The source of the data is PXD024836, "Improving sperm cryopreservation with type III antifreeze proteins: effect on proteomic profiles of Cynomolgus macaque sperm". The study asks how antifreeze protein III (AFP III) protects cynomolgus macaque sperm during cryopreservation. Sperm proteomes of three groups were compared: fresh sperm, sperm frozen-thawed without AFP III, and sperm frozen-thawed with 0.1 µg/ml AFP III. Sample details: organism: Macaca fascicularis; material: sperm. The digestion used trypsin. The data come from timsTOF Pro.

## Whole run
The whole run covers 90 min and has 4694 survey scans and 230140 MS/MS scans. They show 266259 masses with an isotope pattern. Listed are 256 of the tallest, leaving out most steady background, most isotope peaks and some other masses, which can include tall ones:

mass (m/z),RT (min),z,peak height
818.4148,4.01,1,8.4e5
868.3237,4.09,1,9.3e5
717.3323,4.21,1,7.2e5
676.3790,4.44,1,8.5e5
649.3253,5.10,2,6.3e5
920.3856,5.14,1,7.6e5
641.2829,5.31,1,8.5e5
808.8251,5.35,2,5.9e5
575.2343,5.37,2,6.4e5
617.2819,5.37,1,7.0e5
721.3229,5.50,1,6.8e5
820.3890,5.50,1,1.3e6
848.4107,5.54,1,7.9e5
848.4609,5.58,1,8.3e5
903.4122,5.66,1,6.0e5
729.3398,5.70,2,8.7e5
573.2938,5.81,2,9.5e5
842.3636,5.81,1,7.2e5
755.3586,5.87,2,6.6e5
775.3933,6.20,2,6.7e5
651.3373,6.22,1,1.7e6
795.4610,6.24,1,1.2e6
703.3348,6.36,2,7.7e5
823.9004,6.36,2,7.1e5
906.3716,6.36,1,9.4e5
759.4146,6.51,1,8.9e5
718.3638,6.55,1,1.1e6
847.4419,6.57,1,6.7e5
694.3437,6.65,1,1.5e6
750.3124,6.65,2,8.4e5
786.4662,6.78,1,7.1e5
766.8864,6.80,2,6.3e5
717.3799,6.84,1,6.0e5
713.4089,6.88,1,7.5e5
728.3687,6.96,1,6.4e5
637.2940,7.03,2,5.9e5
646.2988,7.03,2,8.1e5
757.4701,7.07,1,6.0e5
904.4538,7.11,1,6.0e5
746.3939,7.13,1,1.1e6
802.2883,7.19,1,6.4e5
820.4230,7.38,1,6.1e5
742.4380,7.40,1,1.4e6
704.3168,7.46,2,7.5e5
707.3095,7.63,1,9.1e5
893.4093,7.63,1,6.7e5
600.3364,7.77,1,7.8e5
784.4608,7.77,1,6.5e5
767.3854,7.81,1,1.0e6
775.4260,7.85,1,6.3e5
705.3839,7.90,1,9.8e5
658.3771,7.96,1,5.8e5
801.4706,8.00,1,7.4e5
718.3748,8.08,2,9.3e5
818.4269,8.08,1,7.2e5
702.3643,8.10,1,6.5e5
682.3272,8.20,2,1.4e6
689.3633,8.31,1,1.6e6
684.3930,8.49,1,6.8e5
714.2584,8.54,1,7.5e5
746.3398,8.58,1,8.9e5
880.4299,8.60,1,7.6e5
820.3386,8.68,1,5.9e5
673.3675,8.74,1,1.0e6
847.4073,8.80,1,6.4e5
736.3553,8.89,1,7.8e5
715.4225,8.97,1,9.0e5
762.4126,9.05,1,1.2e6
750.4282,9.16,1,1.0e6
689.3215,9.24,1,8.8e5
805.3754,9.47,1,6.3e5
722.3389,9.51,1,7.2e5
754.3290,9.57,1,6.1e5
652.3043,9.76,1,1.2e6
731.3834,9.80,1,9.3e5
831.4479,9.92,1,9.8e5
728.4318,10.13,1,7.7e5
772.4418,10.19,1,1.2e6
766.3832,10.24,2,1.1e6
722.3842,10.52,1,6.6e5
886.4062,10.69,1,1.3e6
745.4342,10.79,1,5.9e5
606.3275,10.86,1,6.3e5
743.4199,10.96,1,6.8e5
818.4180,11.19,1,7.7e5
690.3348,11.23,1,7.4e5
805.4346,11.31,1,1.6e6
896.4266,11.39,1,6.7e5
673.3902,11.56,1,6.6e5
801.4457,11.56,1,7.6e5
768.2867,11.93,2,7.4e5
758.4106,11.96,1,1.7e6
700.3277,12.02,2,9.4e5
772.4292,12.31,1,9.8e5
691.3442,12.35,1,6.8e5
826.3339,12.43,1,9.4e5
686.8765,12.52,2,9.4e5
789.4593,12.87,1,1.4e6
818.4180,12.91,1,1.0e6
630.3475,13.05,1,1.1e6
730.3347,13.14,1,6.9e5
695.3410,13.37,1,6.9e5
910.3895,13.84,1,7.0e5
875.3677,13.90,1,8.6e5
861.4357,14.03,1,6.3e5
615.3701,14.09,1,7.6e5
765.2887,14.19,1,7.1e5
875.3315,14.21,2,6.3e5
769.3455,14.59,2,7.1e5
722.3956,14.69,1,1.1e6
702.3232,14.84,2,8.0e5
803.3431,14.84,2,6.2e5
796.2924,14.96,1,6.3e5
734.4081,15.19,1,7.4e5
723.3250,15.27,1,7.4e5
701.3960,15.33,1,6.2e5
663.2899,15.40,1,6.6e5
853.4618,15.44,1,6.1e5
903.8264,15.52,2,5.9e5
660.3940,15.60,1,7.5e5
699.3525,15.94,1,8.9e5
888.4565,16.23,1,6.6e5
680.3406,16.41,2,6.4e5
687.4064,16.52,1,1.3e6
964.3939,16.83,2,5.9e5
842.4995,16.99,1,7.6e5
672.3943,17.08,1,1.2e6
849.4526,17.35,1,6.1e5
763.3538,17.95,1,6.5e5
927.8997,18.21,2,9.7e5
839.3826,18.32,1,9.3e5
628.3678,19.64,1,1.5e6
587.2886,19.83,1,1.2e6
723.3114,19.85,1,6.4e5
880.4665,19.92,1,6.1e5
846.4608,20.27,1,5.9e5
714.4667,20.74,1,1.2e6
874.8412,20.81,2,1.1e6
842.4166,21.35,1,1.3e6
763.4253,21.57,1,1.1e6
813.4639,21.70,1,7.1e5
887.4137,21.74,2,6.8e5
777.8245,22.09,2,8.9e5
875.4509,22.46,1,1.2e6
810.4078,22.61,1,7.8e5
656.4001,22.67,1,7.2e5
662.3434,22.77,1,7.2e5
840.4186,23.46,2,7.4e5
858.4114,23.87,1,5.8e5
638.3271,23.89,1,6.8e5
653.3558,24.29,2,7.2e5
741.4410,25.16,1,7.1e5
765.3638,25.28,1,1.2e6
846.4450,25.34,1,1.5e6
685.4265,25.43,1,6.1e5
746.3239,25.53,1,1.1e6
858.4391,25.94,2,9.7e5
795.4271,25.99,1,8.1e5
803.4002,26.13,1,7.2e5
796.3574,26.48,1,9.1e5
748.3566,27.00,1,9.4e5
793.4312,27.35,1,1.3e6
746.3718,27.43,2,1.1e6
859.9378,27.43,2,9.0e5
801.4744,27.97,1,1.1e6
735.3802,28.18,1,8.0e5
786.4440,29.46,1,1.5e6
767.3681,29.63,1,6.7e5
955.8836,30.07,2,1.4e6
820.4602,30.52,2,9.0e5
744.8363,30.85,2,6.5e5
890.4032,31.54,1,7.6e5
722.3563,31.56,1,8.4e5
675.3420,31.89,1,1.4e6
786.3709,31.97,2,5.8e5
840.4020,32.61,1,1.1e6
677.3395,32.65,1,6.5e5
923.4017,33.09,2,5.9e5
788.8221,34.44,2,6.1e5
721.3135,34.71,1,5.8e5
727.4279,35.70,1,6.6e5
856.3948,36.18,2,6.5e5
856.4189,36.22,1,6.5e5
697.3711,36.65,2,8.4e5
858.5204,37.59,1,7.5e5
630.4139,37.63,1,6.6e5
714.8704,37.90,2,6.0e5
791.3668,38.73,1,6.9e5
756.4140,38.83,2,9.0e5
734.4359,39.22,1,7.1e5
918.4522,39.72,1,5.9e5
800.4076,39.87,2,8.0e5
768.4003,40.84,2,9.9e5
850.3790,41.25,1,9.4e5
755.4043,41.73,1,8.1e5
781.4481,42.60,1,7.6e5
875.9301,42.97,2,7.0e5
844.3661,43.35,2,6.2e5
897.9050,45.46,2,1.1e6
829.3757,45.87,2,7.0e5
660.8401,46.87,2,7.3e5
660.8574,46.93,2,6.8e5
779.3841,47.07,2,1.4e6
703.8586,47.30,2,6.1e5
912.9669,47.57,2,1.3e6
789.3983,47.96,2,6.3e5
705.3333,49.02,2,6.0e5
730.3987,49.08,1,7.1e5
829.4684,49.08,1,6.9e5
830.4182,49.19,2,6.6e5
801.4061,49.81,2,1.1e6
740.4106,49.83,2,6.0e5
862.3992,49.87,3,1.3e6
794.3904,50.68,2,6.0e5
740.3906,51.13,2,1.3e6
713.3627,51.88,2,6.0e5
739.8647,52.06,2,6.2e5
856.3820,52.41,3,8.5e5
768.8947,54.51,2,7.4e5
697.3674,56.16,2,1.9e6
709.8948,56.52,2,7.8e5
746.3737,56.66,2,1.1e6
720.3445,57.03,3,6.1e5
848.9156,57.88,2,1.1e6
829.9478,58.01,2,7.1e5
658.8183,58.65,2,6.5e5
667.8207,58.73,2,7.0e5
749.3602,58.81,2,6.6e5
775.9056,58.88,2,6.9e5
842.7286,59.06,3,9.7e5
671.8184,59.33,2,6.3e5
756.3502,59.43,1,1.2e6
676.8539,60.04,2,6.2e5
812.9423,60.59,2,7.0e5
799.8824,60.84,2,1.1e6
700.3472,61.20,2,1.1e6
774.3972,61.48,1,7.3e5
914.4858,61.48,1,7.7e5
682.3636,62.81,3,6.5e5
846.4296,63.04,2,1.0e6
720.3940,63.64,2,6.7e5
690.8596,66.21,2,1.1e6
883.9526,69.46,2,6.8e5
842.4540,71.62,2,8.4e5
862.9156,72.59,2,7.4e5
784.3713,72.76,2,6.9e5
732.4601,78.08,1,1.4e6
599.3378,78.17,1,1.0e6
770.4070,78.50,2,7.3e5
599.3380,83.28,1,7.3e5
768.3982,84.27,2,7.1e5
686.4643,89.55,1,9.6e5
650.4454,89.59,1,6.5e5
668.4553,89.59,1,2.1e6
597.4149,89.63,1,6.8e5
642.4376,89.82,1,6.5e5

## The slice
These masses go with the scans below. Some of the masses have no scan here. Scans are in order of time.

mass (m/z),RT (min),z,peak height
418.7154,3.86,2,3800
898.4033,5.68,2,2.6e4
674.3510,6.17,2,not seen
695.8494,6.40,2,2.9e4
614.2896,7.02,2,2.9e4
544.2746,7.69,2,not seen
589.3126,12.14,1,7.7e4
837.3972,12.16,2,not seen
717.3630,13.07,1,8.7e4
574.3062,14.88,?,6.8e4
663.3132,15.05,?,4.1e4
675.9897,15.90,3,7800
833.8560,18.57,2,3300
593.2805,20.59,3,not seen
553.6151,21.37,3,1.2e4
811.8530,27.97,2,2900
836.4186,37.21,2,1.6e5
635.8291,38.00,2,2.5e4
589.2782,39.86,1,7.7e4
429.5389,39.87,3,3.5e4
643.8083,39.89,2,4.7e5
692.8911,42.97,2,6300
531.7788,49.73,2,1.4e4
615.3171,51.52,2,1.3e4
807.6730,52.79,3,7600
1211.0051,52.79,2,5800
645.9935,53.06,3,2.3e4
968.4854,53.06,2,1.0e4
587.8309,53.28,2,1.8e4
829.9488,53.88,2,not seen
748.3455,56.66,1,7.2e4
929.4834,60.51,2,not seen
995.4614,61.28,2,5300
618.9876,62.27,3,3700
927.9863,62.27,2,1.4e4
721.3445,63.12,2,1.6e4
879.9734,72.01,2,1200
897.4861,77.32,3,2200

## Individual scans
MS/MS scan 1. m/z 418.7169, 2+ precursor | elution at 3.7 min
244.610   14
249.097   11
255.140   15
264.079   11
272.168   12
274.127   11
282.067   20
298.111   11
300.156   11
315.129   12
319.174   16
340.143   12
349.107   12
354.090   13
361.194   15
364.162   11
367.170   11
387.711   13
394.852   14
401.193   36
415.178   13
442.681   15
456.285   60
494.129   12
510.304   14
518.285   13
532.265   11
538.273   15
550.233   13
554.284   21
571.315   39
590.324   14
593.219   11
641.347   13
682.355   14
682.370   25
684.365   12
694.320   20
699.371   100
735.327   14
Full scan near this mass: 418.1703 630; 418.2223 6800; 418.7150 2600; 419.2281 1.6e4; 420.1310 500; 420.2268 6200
Peak identities:
272.168: y(2) +PR
456.285: y(4) +AL
571.315: y(5) +D
699.371: y(6) +Q
554.284: y(5)-NH3
682.355: y(6)-NH3
249.097: b(2)-NH3
300.156: int DAL
315.129: int QDA
Likeliest peptide: HQDALPR
ID confidence: highly likely

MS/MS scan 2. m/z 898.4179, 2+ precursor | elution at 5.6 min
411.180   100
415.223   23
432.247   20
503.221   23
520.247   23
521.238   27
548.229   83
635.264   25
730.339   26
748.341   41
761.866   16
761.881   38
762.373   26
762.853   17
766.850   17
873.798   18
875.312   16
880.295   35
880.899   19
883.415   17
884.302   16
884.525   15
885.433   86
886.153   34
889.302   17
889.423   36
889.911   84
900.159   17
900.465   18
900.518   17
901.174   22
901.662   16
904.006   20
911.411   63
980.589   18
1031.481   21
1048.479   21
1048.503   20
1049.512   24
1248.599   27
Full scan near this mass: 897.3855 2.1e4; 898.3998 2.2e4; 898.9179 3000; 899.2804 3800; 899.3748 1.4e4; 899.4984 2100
Peak identities:
432.247: y(3) +KER
885.433: y(8)
1048.503: y(9) +Y
1248.599: y(11) +SI
761.866: y(13) 2+ +HH
411.180: b(3) +C[Carbamidomethyl]LH
548.229: b(4) +H
635.264: b(5) +S
748.341: b(6) +I
911.411: b(7) +Y
415.223: y(3)-NH3
1031.481: y(9)-NH3
730.339: b(6)-H2O
883.415: a(7)
889.423: precursor-H2O 2+
889.911: precursor-NH3 2+
762.373: y(13) 2+ iso1
1049.512: y(9) iso1
Likeliest peptide: C[Carbamidomethyl]LHHSIYPSPGN[Deamidated]KER
ID confidence: more likely than not

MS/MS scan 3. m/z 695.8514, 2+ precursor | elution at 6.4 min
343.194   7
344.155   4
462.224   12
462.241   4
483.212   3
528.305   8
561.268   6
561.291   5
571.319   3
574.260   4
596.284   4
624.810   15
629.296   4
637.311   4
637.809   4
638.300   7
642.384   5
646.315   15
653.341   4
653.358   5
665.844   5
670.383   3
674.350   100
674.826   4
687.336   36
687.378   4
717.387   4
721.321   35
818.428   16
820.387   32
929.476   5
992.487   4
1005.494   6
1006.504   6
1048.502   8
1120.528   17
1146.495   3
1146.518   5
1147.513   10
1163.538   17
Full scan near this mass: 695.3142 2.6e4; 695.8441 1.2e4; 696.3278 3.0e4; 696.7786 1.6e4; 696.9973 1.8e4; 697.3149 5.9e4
Peak identities:
462.224: y(4)
561.291: y(5) +V
721.321: y(6) +C[Carbamidomethyl]
820.387: y(7) +V
1048.502: y(9) +GK[Carbamyl]
1163.538: y(10) +D
646.315: y(11) 2+ +K
343.194: b(3) +VKD
571.319: b(5) +GK[Carbamyl]
670.383: b(6) +V
929.476: b(8) +C[Carbamidomethyl]V
1146.518: y(10)-NH3
637.311: y(11)-H2O 2+
637.809: y(11)-NH3 2+
653.358: b(6)-NH3
642.384: a(6)
687.336: precursor-NH3 2+
344.155: int DGK[Carbamyl]
Likeliest peptide: VKDGK[Carbamyl]VC[Carbamidomethyl]VSAER
ID confidence: highly likely

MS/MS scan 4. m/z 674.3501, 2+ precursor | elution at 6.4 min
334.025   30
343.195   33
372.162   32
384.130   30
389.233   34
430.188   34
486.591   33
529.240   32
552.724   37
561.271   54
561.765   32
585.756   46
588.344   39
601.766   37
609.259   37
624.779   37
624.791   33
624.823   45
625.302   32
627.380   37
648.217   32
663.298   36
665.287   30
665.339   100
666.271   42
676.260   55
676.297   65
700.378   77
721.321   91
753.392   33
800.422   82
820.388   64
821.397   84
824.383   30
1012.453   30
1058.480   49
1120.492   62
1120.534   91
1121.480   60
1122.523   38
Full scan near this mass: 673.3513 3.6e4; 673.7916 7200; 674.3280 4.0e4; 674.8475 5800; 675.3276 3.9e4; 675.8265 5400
Relative to scan 3, this peptide measures about 43.00 Da lighter. The peaks in common include scan 3's b(3), y(6) and y(7). Moved by the same mass, divided by the ion's charge: that scan's b(6) to 627.380, y(10) to 1120.534, y(11) 2+ to 624.823.
Peak identities:
721.321: y(6)
820.388: y(7) +V
1120.534: y(10) +DGK
624.823: y(11) 2+ +K
343.195: b(3) +VKD
627.380: b(6) +GKV
665.339: precursor-H2O 2+
Likeliest peptide: VKDGKVC[Carbamidomethyl]VSAER
ID confidence: highly likely

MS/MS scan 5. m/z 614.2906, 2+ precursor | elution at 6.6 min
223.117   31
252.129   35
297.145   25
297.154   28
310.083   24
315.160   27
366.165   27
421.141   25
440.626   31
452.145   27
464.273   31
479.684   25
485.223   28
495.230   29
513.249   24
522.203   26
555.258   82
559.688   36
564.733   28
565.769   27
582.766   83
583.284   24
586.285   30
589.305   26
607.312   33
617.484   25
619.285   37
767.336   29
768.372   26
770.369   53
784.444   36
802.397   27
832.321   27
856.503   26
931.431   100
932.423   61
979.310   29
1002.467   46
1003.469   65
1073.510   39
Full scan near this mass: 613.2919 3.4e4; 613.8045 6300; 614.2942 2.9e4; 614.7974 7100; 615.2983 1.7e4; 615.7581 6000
Peak identities:
555.258: y(4)
768.372: y(6) +NV
931.431: y(7) +Y
1002.467: y(8) +A
1073.510: y(9) +A
297.154: b(4)
Likeliest peptide: GPAAYNVDQHR
ID confidence: almost certain

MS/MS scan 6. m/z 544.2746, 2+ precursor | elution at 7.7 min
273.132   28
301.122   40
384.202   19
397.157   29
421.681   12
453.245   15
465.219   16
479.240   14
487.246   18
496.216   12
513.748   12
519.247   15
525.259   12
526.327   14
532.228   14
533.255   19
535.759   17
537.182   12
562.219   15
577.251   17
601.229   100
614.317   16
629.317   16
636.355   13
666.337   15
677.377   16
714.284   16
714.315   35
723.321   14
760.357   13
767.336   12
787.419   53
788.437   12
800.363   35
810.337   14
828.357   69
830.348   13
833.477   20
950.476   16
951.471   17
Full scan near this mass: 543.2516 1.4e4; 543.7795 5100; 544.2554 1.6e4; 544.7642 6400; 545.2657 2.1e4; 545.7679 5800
Peak identities:
787.419: y(7)
950.476: y(8) +Y
601.229: b(5)
301.122: b(5) 2+
714.315: b(6) +L
828.357: b(7) +N
397.157: b(3)-H2O
810.337: b(7)-H2O
273.132: a(2)
800.363: a(7)
535.759: precursor-NH3 2+
Likeliest peptide: HYNEGLNIK
ID confidence: almost certain

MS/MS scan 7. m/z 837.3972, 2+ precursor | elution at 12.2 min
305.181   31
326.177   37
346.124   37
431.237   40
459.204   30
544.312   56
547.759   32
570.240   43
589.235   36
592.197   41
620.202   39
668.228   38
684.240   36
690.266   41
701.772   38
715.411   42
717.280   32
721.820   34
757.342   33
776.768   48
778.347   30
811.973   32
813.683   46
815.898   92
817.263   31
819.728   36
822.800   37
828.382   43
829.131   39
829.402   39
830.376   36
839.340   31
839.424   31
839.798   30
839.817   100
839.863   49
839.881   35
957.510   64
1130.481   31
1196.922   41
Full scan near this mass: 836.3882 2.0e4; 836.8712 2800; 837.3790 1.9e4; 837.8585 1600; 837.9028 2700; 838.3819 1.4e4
Peak identities:
544.312: y(4)
715.411: y(5) +K[Carbamyl]
957.510: y(8) +GNA
459.204: b(4)
717.280: b(6) +EE
1130.481: b(10)
721.820: y(12)-NH3 2+
570.240: b(5)-H2O
828.382: precursor-H2O 2+
Likeliest peptide: LTEDEEGNAK[Carbamyl]LQQR
ID confidence: about even

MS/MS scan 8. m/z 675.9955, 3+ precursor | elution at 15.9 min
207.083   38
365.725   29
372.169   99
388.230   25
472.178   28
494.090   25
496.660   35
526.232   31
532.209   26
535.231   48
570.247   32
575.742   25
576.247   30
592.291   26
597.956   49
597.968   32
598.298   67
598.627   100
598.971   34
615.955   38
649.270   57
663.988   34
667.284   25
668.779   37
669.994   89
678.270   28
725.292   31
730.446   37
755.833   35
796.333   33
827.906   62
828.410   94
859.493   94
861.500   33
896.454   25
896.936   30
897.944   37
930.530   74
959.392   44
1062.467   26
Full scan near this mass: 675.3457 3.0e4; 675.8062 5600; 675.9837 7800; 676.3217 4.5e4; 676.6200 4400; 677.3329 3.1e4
Peak identities:
388.230: y(3) +NVR
730.446: y(6) +TIK
365.725: y(6) 2+
859.493: y(7) +E
930.530: y(8) +A
827.906: y(14) 2+
896.454: y(15) 2+ +H
372.169: b(3) +FSH
667.284: b(6) +GTH
796.333: b(7) +E
959.392: b(8) +Y
755.833: b(13) 2+
649.270: b(6)-H2O
669.994: precursor-H2O 3+
828.410: y(14) 2+ iso1
Likeliest peptide: FSHGTHEYHAETIKNVR
ID confidence: almost certain

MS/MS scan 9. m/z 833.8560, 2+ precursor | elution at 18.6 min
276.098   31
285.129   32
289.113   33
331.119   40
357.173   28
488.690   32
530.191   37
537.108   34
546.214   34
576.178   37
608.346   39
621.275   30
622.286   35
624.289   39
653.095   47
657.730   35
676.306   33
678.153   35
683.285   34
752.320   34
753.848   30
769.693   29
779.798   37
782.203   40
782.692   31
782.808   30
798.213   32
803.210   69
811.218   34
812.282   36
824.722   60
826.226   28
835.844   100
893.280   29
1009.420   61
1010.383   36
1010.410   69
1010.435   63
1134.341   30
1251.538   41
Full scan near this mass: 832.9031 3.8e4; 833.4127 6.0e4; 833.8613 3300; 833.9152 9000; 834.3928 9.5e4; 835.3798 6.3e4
Peak identities:
621.275: y(6)
752.320: y(7) +M
1009.420: y(9) +QE
1251.538: y(11) +EL
Likeliest peptide: VSDNELQEMSDQGSK
ID confidence: more likely than not

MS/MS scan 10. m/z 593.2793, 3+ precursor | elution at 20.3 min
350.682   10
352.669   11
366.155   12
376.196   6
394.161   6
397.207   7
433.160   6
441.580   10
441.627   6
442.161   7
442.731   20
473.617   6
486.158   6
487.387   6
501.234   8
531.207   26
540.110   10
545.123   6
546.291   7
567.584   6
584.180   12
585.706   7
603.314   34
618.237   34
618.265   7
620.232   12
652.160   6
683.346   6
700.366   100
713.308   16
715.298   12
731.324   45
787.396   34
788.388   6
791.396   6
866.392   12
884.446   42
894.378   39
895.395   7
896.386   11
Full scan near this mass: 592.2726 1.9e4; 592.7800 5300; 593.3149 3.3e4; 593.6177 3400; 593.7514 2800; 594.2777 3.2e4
Peak identities:
546.291: y(4)
603.314: y(5) +G
700.366: y(6) +P
350.682: y(6) 2+
787.396: y(7) +S
884.446: y(8) +P
442.731: y(8) 2+
531.207: b(4)
618.237: b(5) +S
731.324: b(6) +I
894.378: b(7) +Y
683.346: y(6)-NH3
713.308: b(6)-H2O
366.155: a(3)
866.392: a(7)
Likeliest peptide: C[Pyro-carbamidomethyl]LHHSIYPSPGNKER
ID confidence: more likely than not

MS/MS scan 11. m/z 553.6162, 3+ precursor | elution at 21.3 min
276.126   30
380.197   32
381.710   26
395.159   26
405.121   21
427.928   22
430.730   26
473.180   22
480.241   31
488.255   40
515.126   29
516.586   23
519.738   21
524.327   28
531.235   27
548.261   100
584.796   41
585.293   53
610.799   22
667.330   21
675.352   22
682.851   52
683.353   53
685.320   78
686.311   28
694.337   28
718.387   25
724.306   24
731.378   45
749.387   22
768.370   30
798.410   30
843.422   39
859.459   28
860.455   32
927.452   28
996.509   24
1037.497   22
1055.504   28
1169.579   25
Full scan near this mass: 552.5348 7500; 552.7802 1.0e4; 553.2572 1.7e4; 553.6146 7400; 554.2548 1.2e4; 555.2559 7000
Peak identities: no assignments
Likeliest peptide: no peptide assigned

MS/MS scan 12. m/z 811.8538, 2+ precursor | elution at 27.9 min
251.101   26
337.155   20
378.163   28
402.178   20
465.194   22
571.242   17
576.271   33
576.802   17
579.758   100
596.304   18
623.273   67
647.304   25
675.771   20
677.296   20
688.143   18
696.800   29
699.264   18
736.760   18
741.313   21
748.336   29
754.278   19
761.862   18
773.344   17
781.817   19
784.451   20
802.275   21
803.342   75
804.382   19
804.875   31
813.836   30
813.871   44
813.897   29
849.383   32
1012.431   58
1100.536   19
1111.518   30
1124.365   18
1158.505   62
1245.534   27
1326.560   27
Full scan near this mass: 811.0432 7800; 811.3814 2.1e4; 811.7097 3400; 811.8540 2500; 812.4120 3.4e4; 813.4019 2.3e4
Peak identities:
576.271: y(4)
647.304: y(5) +A
1158.505: y(10)
579.758: y(10) 2+
1245.534: y(11) +S
623.273: y(11) 2+
378.163: b(3) +DVY
465.194: b(4) +S
571.242: y(10)-NH3 2+
803.342: precursor-NH3 2+
Likeliest peptide: DVYSPGDNQAQDWK
ID confidence: more likely than not

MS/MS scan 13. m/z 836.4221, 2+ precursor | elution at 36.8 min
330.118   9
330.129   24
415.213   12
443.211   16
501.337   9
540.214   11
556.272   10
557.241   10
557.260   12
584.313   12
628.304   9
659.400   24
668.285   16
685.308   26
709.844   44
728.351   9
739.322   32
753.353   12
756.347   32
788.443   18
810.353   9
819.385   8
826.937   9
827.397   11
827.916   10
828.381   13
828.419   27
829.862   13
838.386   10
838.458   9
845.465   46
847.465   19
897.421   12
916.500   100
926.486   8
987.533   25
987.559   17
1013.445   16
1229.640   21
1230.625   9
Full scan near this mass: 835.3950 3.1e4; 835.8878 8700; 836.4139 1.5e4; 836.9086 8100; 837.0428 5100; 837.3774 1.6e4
Peak identities:
501.337: y(5)
659.400: y(7) +AS
788.443: y(8) +E
845.465: y(9) +G
916.500: y(10) +A
987.559: y(11) +A
1229.640: y(13) +NQ
330.129: b(3) +AEQ[Deamidated]
443.211: b(4) +I
557.260: b(5) +N
685.308: b(6) +Q
756.347: b(7) +A
827.397: b(8) +A
1013.445: b(10) +GE
668.285: b(6)-NH3
739.322: b(7)-NH3
810.353: b(8)-NH3
415.213: a(4)
728.351: a(7)
827.916: precursor-NH3 2+
Likeliest peptide: AEQ[Deamidated]INQAAGEASAVLAK
ID confidence: highly likely

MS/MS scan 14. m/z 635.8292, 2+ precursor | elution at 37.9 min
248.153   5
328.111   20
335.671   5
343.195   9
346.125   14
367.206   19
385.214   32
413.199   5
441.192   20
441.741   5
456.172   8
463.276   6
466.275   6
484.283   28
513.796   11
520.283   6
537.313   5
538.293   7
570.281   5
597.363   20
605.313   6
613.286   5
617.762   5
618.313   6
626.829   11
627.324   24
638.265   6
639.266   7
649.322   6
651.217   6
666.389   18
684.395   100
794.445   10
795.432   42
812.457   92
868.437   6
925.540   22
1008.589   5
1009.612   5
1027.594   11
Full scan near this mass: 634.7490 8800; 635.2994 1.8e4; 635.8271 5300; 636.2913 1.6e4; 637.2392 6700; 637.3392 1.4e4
Peak identities:
248.153: y(2) +TK
385.214: y(3) +H
484.283: y(4) +V
597.363: y(5) +L
684.395: y(6) +S
812.457: y(7) +Q
925.540: y(8) +L
463.276: y(8) 2+
513.796: y(9) 2+ +T
346.125: b(3) +EDT
367.206: y(3)-H2O
466.275: y(4)-H2O
666.389: y(6)-H2O
794.445: y(7)-H2O
795.432: y(7)-NH3
1008.589: y(9)-H2O
328.111: b(3)-H2O
441.192: b(4)-H2O
868.437: b(8)-H2O
626.829: precursor-H2O 2+
627.324: precursor-NH3 2+
343.195: int TLQ
Likeliest peptide: EDTLQSLVHTK
ID confidence: almost certain

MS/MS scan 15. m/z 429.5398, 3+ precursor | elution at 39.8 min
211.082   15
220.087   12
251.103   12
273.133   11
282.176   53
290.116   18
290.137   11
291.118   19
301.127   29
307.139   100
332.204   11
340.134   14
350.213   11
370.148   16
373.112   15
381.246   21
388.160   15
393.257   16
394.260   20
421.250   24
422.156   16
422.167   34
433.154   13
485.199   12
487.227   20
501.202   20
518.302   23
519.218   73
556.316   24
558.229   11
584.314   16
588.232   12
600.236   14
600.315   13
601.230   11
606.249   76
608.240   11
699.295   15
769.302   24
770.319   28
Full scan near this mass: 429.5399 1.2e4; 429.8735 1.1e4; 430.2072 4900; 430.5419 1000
Peak identities:
307.139: y(2) +C[Carbamidomethyl]K
422.167: y(3) +D
519.218: y(4) +P
606.249: y(5) +S
769.302: y(6) +Y
282.176: b(3) +PAI
381.246: b(4) +V
518.302: b(5) +H
290.116: y(2)-NH3
501.202: y(4)-H2O
588.232: y(5)-H2O
273.133: int HY-CO
301.127: int HY
350.213: int IVH
370.148: int HYS-H2O
373.112: int PDC[Carbamidomethyl]
388.160: int HYS
421.250: int AIVH
487.227: int VHYS
Likeliest peptide: PAIVHYSPDC[Carbamidomethyl]K
ID confidence: almost certain

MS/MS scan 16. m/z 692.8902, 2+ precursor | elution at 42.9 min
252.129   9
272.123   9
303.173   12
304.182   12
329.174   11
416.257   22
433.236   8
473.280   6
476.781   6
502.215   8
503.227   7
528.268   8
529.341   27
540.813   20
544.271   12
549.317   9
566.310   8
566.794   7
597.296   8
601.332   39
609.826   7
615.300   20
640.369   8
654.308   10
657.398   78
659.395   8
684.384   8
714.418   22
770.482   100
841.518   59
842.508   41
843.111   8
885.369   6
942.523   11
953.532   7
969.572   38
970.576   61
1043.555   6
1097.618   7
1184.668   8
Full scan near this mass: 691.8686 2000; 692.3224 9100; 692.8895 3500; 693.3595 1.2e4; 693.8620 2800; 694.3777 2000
Peak identities:
303.173: y(2) +QR
416.257: y(3) +L
529.341: y(4) +L
657.398: y(5) +Q
770.482: y(6) +L
841.518: y(7) +A
969.572: y(8) +Q
1097.618: y(9) +Q
549.317: y(9) 2+
1184.668: y(10) +S
544.271: b(5)
615.300: b(6) +A
640.369: y(5)-NH3
476.781: y(8)-NH3 2+
540.813: y(9)-NH3 2+
597.296: b(6)-H2O
684.384: precursor-NH3 2+
Likeliest peptide: LSSQQALQLLQR
ID confidence: almost certain

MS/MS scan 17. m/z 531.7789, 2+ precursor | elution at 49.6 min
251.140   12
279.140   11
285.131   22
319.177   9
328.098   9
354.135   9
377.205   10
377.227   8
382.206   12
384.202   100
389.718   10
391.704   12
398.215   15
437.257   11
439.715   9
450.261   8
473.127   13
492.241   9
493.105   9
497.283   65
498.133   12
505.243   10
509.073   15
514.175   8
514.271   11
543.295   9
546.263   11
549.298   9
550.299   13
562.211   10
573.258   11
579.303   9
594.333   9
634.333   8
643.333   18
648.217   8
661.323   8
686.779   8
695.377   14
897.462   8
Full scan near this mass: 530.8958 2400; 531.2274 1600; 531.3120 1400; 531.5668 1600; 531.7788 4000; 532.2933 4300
Peak identities:
384.202: b(3) +VFH
497.283: b(4) +L
594.333: b(5) +P
695.377: b(6) +T
389.718: b(7)-H2O 2+
Likeliest peptide: VFHLPTTTF
ID confidence: highly likely

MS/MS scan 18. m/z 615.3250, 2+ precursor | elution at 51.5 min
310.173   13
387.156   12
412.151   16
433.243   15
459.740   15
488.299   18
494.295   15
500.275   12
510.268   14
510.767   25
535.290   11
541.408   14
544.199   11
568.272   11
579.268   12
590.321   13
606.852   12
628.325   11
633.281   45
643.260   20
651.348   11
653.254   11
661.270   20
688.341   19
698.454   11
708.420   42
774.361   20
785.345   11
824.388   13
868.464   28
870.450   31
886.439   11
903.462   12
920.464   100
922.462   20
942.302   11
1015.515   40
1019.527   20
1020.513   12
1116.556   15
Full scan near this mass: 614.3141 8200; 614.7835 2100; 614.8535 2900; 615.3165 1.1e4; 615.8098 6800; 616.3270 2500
Peak identities:
310.173: y(2) +YK
494.295: y(4) +AL
708.420: y(6) +TL
868.464: y(7) +C[Carbamidomethyl]
1015.515: y(8) +F
1116.556: y(9) +T
920.464: b(8)
Likeliest peptide: LTFC[Carbamidomethyl]TLALYK
ID confidence: highly likely

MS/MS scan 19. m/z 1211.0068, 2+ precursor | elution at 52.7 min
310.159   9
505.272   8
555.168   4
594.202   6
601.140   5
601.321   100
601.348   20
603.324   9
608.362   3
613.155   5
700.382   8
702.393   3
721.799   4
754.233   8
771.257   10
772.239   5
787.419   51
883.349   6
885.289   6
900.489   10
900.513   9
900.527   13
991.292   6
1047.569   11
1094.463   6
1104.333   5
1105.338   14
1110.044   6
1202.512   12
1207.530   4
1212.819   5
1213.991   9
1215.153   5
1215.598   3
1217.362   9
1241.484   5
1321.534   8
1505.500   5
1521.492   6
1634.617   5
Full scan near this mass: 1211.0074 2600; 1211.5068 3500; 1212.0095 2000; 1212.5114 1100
Peak identities:
601.321: y(5)
700.382: y(6) +V
787.419: y(7) +S
900.513: y(8) +L
1047.569: y(9) +F
603.324: y(11) 2+ +SA
555.168: b(4)
885.289: b(7) +QSD
1521.492: b(13)
1634.617: b(14) +L
1202.512: precursor-NH3 2+
Likeliest peptide: SFC[Carbamidomethyl]C[Carbamidomethyl]QSDGC[Carbamidomethyl]NSAFLSVPLTDR
ID confidence: highly likely

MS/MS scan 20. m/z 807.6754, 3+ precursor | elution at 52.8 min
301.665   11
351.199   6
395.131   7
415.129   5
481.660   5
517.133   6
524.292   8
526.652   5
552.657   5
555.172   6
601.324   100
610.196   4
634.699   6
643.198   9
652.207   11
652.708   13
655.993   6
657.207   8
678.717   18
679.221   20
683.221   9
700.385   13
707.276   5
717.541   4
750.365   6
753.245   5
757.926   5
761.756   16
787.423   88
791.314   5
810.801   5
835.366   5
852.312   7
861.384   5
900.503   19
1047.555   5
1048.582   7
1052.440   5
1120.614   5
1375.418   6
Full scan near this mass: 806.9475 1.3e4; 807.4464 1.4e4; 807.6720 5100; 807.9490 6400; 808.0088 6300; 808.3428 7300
Same neutral mass as scan 19, in a different charge state and at about the same time. Shared peaks include scan 19's b(4), y(5), y(6), y(7), y(8) and y(9).
Peak identities:
601.324: y(5)
700.385: y(6) +V
787.423: y(7) +S
900.503: y(8) +L
1047.555: y(9) +F
524.292: y(9) 2+
395.131: b(3) +SFC[Carbamidomethyl]
555.172: b(4) +C[Carbamidomethyl]
683.221: b(5) +Q
861.384: y(16)-NH3 2+
Likeliest peptide: SFC[Carbamidomethyl]C[Carbamidomethyl]QSDGC[Carbamidomethyl]NSAFLSVPLTDR
ID confidence: highly likely

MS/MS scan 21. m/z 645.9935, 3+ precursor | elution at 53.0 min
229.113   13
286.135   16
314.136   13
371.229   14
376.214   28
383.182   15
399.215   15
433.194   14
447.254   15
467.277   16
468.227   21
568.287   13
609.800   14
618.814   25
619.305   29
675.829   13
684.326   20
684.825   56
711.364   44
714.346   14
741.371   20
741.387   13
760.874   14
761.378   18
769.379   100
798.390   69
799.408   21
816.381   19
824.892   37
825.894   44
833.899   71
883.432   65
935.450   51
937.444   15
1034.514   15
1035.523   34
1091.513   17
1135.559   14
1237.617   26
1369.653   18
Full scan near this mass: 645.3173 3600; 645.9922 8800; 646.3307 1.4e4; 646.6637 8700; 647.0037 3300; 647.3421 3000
Peak identities:
376.214: y(3) +TQK
447.254: y(4) +A
711.364: y(6) +YT
798.390: y(7) +S
935.450: y(8) +H
468.227: y(8) 2+
1034.514: y(9) +V
1135.559: y(10) +T
568.287: y(10) 2+
684.326: y(12) 2+ +MT
769.379: y(14) 2+ +GL
833.899: y(15) 2+ +E
883.432: y(16) 2+ +V
399.215: b(4)
609.800: y(11)-H2O 2+
824.892: y(15)-H2O 2+
286.135: int VEG
Likeliest peptide: GIVEGLMTTVHSYTATQK
ID confidence: almost certain

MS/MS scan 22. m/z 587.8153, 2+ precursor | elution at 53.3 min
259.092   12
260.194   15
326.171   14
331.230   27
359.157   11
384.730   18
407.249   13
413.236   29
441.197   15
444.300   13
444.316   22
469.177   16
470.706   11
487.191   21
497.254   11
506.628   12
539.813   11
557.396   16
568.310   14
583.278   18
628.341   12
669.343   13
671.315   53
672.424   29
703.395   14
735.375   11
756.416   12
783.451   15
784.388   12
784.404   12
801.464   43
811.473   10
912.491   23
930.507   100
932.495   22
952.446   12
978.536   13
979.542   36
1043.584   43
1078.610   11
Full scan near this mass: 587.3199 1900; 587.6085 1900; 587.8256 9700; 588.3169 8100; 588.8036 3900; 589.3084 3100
Peak identities:
260.194: y(2) +LK
331.230: y(3) +A
444.316: y(4) +L
557.396: y(5) +L
672.424: y(6) +D
801.464: y(7) +E
930.507: y(8) +E
1043.584: y(9) +L
783.451: y(7)-H2O
912.491: y(8)-H2O
259.092: int EE
413.236: int DLLA
Likeliest peptide: MLEEDLLALK
ID confidence: almost certain

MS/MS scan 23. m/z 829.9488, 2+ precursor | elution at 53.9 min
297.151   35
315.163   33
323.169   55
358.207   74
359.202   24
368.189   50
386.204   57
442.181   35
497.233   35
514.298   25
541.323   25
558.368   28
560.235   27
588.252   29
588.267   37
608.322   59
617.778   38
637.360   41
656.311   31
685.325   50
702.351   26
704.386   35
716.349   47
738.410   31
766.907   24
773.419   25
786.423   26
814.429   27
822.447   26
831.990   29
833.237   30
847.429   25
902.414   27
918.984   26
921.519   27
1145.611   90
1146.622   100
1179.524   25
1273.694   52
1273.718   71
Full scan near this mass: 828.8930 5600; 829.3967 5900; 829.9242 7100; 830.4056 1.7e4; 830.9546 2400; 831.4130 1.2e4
Peak identities:
558.368: y(5)
1145.611: y(10)
1273.718: y(11) +K
637.360: y(11) 2+
386.204: b(5)
514.298: b(6) +K
315.163: y(3)-NH3
368.189: b(5)-H2O
358.207: a(5)
588.267: int PEFVD
1146.622: y(10) iso1
Likeliest peptide: GGASLKPEFVDIINAK
ID confidence: about even

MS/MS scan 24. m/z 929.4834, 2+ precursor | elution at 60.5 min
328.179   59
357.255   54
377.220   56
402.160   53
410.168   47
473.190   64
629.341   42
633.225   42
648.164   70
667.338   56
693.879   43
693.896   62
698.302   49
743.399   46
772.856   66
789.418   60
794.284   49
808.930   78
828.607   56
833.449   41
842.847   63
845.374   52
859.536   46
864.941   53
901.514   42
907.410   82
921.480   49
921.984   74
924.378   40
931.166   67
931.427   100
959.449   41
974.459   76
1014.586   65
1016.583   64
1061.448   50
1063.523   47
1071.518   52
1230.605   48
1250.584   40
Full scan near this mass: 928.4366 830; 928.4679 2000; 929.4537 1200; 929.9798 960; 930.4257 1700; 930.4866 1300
Peak identities: no assignments
Likeliest peptide: no confident match

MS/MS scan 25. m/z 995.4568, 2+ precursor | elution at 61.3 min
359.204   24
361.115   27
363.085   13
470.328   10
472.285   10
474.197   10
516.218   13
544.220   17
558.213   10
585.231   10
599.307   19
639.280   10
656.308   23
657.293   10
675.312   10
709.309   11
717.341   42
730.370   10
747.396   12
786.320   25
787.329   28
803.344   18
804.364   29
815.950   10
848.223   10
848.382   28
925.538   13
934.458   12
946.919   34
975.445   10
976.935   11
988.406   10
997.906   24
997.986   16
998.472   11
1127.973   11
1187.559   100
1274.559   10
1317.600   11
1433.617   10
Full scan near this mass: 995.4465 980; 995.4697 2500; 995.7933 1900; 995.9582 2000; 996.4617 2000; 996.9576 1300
Peak identities:
717.341: y(7)
848.382: y(8) +M
1187.559: y(11) +PEI
361.115: b(3) +DMN
474.197: b(4) +L
803.344: b(7) +SLE
786.320: b(7)-NH3
Likeliest peptide: DMNLSLEPEIMPAATDSR
ID confidence: highly likely

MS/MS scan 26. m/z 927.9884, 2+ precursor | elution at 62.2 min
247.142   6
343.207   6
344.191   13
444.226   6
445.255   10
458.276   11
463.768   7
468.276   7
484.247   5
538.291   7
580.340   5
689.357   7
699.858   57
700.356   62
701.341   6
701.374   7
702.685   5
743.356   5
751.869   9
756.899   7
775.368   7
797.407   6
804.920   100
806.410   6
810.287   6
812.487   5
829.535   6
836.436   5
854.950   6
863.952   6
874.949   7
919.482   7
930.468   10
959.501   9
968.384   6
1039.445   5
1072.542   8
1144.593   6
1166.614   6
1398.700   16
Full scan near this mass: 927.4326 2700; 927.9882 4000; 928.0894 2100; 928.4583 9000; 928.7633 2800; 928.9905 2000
Peak identities:
343.207: y(3) +PAR
1072.542: y(10)
1398.700: y(14)
699.858: y(14) 2+
804.920: y(16) 2+ +PL
247.142: b(2) +FV
344.191: b(3) +P
919.482: precursor-NH3 2+
700.356: y(14) 2+ iso1
Likeliest peptide: FVPLPASANWASGLTPAR
ID confidence: highly likely

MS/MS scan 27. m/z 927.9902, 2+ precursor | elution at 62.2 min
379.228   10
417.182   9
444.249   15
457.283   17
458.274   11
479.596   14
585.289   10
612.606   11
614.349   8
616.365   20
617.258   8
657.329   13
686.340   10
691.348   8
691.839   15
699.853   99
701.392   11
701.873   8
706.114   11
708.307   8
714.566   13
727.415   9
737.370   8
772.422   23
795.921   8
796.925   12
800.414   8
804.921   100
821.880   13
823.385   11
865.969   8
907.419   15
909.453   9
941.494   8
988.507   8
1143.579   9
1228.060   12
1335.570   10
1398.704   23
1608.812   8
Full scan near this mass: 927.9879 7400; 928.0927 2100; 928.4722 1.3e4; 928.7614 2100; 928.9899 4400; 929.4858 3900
The same precursor as scan 26 and at about the same time. Recurring here: scan 26's y(14), y(14) 2+ and y(16) 2+.
Peak identities:
444.249: y(4)
614.349: y(6) +GL
701.392: y(7) +S
772.422: y(8) +A
1143.579: y(11) +ANW
1398.704: y(14) +PAS
699.853: y(14) 2+
1608.812: y(16) +PL
804.921: y(16) 2+
457.283: b(4)
691.348: y(14)-NH3 2+
795.921: y(16)-H2O 2+
379.228: int PLPA
Likeliest peptide: FVPLPASANWASGLTPAR
ID confidence: highly likely

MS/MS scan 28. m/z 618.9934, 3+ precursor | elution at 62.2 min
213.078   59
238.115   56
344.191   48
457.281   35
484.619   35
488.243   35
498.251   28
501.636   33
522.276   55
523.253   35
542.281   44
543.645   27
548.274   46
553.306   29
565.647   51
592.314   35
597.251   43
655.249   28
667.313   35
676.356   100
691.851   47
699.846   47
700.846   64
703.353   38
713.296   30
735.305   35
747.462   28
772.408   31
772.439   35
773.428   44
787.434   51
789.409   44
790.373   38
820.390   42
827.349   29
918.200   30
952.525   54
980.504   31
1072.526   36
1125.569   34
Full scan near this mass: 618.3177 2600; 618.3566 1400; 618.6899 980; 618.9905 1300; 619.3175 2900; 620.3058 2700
The same neutral mass as scan 27, at another charge and at about the same time. Recurring here: scan 27's b(4), y(8) and y(14) 2+.
Peak identities:
772.439: y(8)
699.846: y(14) 2+
344.191: b(3) +FVP
457.281: b(4) +L
1125.569: y(11)-H2O
Likeliest peptide: FVPLPASANWASGLTPAR
ID confidence: about even

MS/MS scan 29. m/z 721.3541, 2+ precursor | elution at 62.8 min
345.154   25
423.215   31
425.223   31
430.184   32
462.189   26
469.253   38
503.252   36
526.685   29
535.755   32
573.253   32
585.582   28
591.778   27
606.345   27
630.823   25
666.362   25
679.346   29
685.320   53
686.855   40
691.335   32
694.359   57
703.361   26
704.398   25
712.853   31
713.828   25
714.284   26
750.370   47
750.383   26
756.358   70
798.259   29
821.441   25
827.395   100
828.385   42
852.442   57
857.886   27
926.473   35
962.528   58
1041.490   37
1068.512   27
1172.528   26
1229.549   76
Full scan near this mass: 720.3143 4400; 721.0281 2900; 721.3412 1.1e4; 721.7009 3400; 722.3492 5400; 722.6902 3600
Peak identities:
469.253: y(3) +FFR
685.320: y(5) +SE
756.358: y(6) +A
827.395: y(7) +A
1041.490: y(9) +DV
1172.528: y(10) +M
1229.549: y(11) +G
Likeliest peptide: VIGMDVAASEFFR
ID confidence: almost certain

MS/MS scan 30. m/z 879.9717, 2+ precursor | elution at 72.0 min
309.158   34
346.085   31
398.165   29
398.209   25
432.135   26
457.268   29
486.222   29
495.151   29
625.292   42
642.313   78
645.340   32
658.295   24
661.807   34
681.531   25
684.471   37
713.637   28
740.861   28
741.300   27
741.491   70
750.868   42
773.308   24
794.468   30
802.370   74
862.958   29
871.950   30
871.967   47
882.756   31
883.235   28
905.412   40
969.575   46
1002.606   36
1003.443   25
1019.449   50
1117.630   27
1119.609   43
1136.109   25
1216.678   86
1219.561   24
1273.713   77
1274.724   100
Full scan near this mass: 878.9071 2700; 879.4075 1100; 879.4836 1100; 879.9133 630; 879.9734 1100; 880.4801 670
Peak identities:
684.471: y(6)
741.491: y(7) +G
1002.606: y(9) +NF
1117.630: y(10) +D
1216.678: y(11) +V
1273.713: y(12) +G
486.222: b(5)
642.313: b(7) +GV
398.165: b(4)-NH3
625.292: b(7)-NH3
1274.724: y(12) iso1
Likeliest peptide: VSNNAGVDNFGLGLLLR
ID confidence: highly likely

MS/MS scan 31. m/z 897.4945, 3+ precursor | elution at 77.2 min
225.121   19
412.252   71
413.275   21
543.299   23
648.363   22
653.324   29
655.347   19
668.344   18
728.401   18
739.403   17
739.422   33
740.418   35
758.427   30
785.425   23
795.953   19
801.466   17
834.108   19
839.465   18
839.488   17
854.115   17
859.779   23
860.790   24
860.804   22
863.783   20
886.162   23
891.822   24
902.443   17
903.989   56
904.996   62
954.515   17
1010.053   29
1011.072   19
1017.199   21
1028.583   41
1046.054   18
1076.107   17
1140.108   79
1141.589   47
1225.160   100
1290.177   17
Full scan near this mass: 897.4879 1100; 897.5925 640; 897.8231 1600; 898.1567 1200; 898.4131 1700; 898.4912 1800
Peak identities:
739.422: y(14) 2+
795.953: y(15) 2+ +I
839.465: y(16) 2+ +S
903.989: y(17) 2+ +E
1010.053: y(19) 2+ +LV
1140.108: y(21) 2+ +ME
1225.160: y(23) 2+ +GI
412.252: b(4)
543.299: b(5) +M
785.425: b(7) +EL
1046.054: b(19) 2+
225.121: b(2)-NH3
891.822: precursor-NH3 3+
Likeliest peptide: LQGIMELVESIPKPEPVTEVSAPVK
ID confidence: highly likely

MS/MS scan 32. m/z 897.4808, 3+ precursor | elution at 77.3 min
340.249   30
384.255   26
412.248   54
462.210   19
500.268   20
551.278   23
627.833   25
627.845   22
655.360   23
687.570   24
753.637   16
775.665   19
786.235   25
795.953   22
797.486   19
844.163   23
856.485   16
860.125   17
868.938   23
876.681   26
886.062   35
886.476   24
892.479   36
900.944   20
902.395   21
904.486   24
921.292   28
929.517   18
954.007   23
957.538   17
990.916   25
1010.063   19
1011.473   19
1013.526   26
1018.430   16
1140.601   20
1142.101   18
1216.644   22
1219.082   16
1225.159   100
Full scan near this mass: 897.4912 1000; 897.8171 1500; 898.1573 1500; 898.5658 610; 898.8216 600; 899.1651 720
The same precursor as scan 31 and at about the same time. Shared peaks include that scan's b(4), y(15) 2+, y(19) 2+ and y(23) 2+.
Peak identities:
929.517: y(9)
795.953: y(15) 2+
1010.063: y(19) 2+
1225.159: y(23) 2+
412.248: b(4)
1013.526: b(9)
1216.644: y(23)-NH3 2+
384.255: a(4)
Likeliest peptide: LQGIMELVESIPKPEPVTEVSAPVK
ID confidence: highly likely

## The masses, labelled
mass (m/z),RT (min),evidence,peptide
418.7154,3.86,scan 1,HQDALPR
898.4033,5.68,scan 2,C[Carbamidomethyl]LHHSIYPSPGN[Deamidated]KER (uncertain)
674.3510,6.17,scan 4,VKDGKVC[Carbamidomethyl]VSAER
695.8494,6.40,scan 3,VKDGK[Carbamyl]VC[Carbamidomethyl]VSAER
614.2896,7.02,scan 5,GPAAYNVDQHR
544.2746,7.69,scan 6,HYNEGLNIK
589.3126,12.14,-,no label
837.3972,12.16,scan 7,LTEDEEGNAK[Carbamyl]LQQR (only a guess)
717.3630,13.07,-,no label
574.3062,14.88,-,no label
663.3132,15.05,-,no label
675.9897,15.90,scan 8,FSHGTHEYHAETIKNVR
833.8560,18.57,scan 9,VSDNELQEMSDQGSK (uncertain)
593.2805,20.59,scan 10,C[Pyro-carbamidomethyl]LHHSIYPSPGNKER (uncertain)
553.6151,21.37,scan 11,no label
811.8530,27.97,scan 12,DVYSPGDNQAQDWK (uncertain)
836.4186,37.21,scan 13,AEQ[Deamidated]INQAAGEASAVLAK
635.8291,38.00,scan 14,EDTLQSLVHTK
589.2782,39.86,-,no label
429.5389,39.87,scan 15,PAIVHYSPDC[Carbamidomethyl]K
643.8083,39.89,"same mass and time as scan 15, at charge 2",PAIVHYSPDC[Carbamidomethyl]K
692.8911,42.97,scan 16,LSSQQALQLLQR
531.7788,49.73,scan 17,VFHLPTTTF
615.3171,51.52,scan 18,LTFC[Carbamidomethyl]TLALYK
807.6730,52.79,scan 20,SFC[Carbamidomethyl]C[Carbamidomethyl]QSDGC[Carbamidomethyl]NSAFLSVPLTDR
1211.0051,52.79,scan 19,SFC[Carbamidomethyl]C[Carbamidomethyl]QSDGC[Carbamidomethyl]NSAFLSVPLTDR
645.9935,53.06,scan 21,GIVEGLMTTVHSYTATQK
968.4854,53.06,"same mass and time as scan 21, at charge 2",GIVEGLMTTVHSYTATQK
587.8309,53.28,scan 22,MLEEDLLALK
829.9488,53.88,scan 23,GGASLKPEFVDIINAK (uncertain)
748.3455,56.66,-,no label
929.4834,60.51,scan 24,no label
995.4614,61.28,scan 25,DMNLSLEPEIMPAATDSR
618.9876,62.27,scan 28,FVPLPASANWASGLTPAR (uncertain)
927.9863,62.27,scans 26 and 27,FVPLPASANWASGLTPAR
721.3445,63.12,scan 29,VIGMDVAASEFFR
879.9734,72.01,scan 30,VSNNAGVDNFGLGLLLR
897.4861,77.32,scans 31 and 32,LQGIMELVESIPKPEPVTEVSAPVK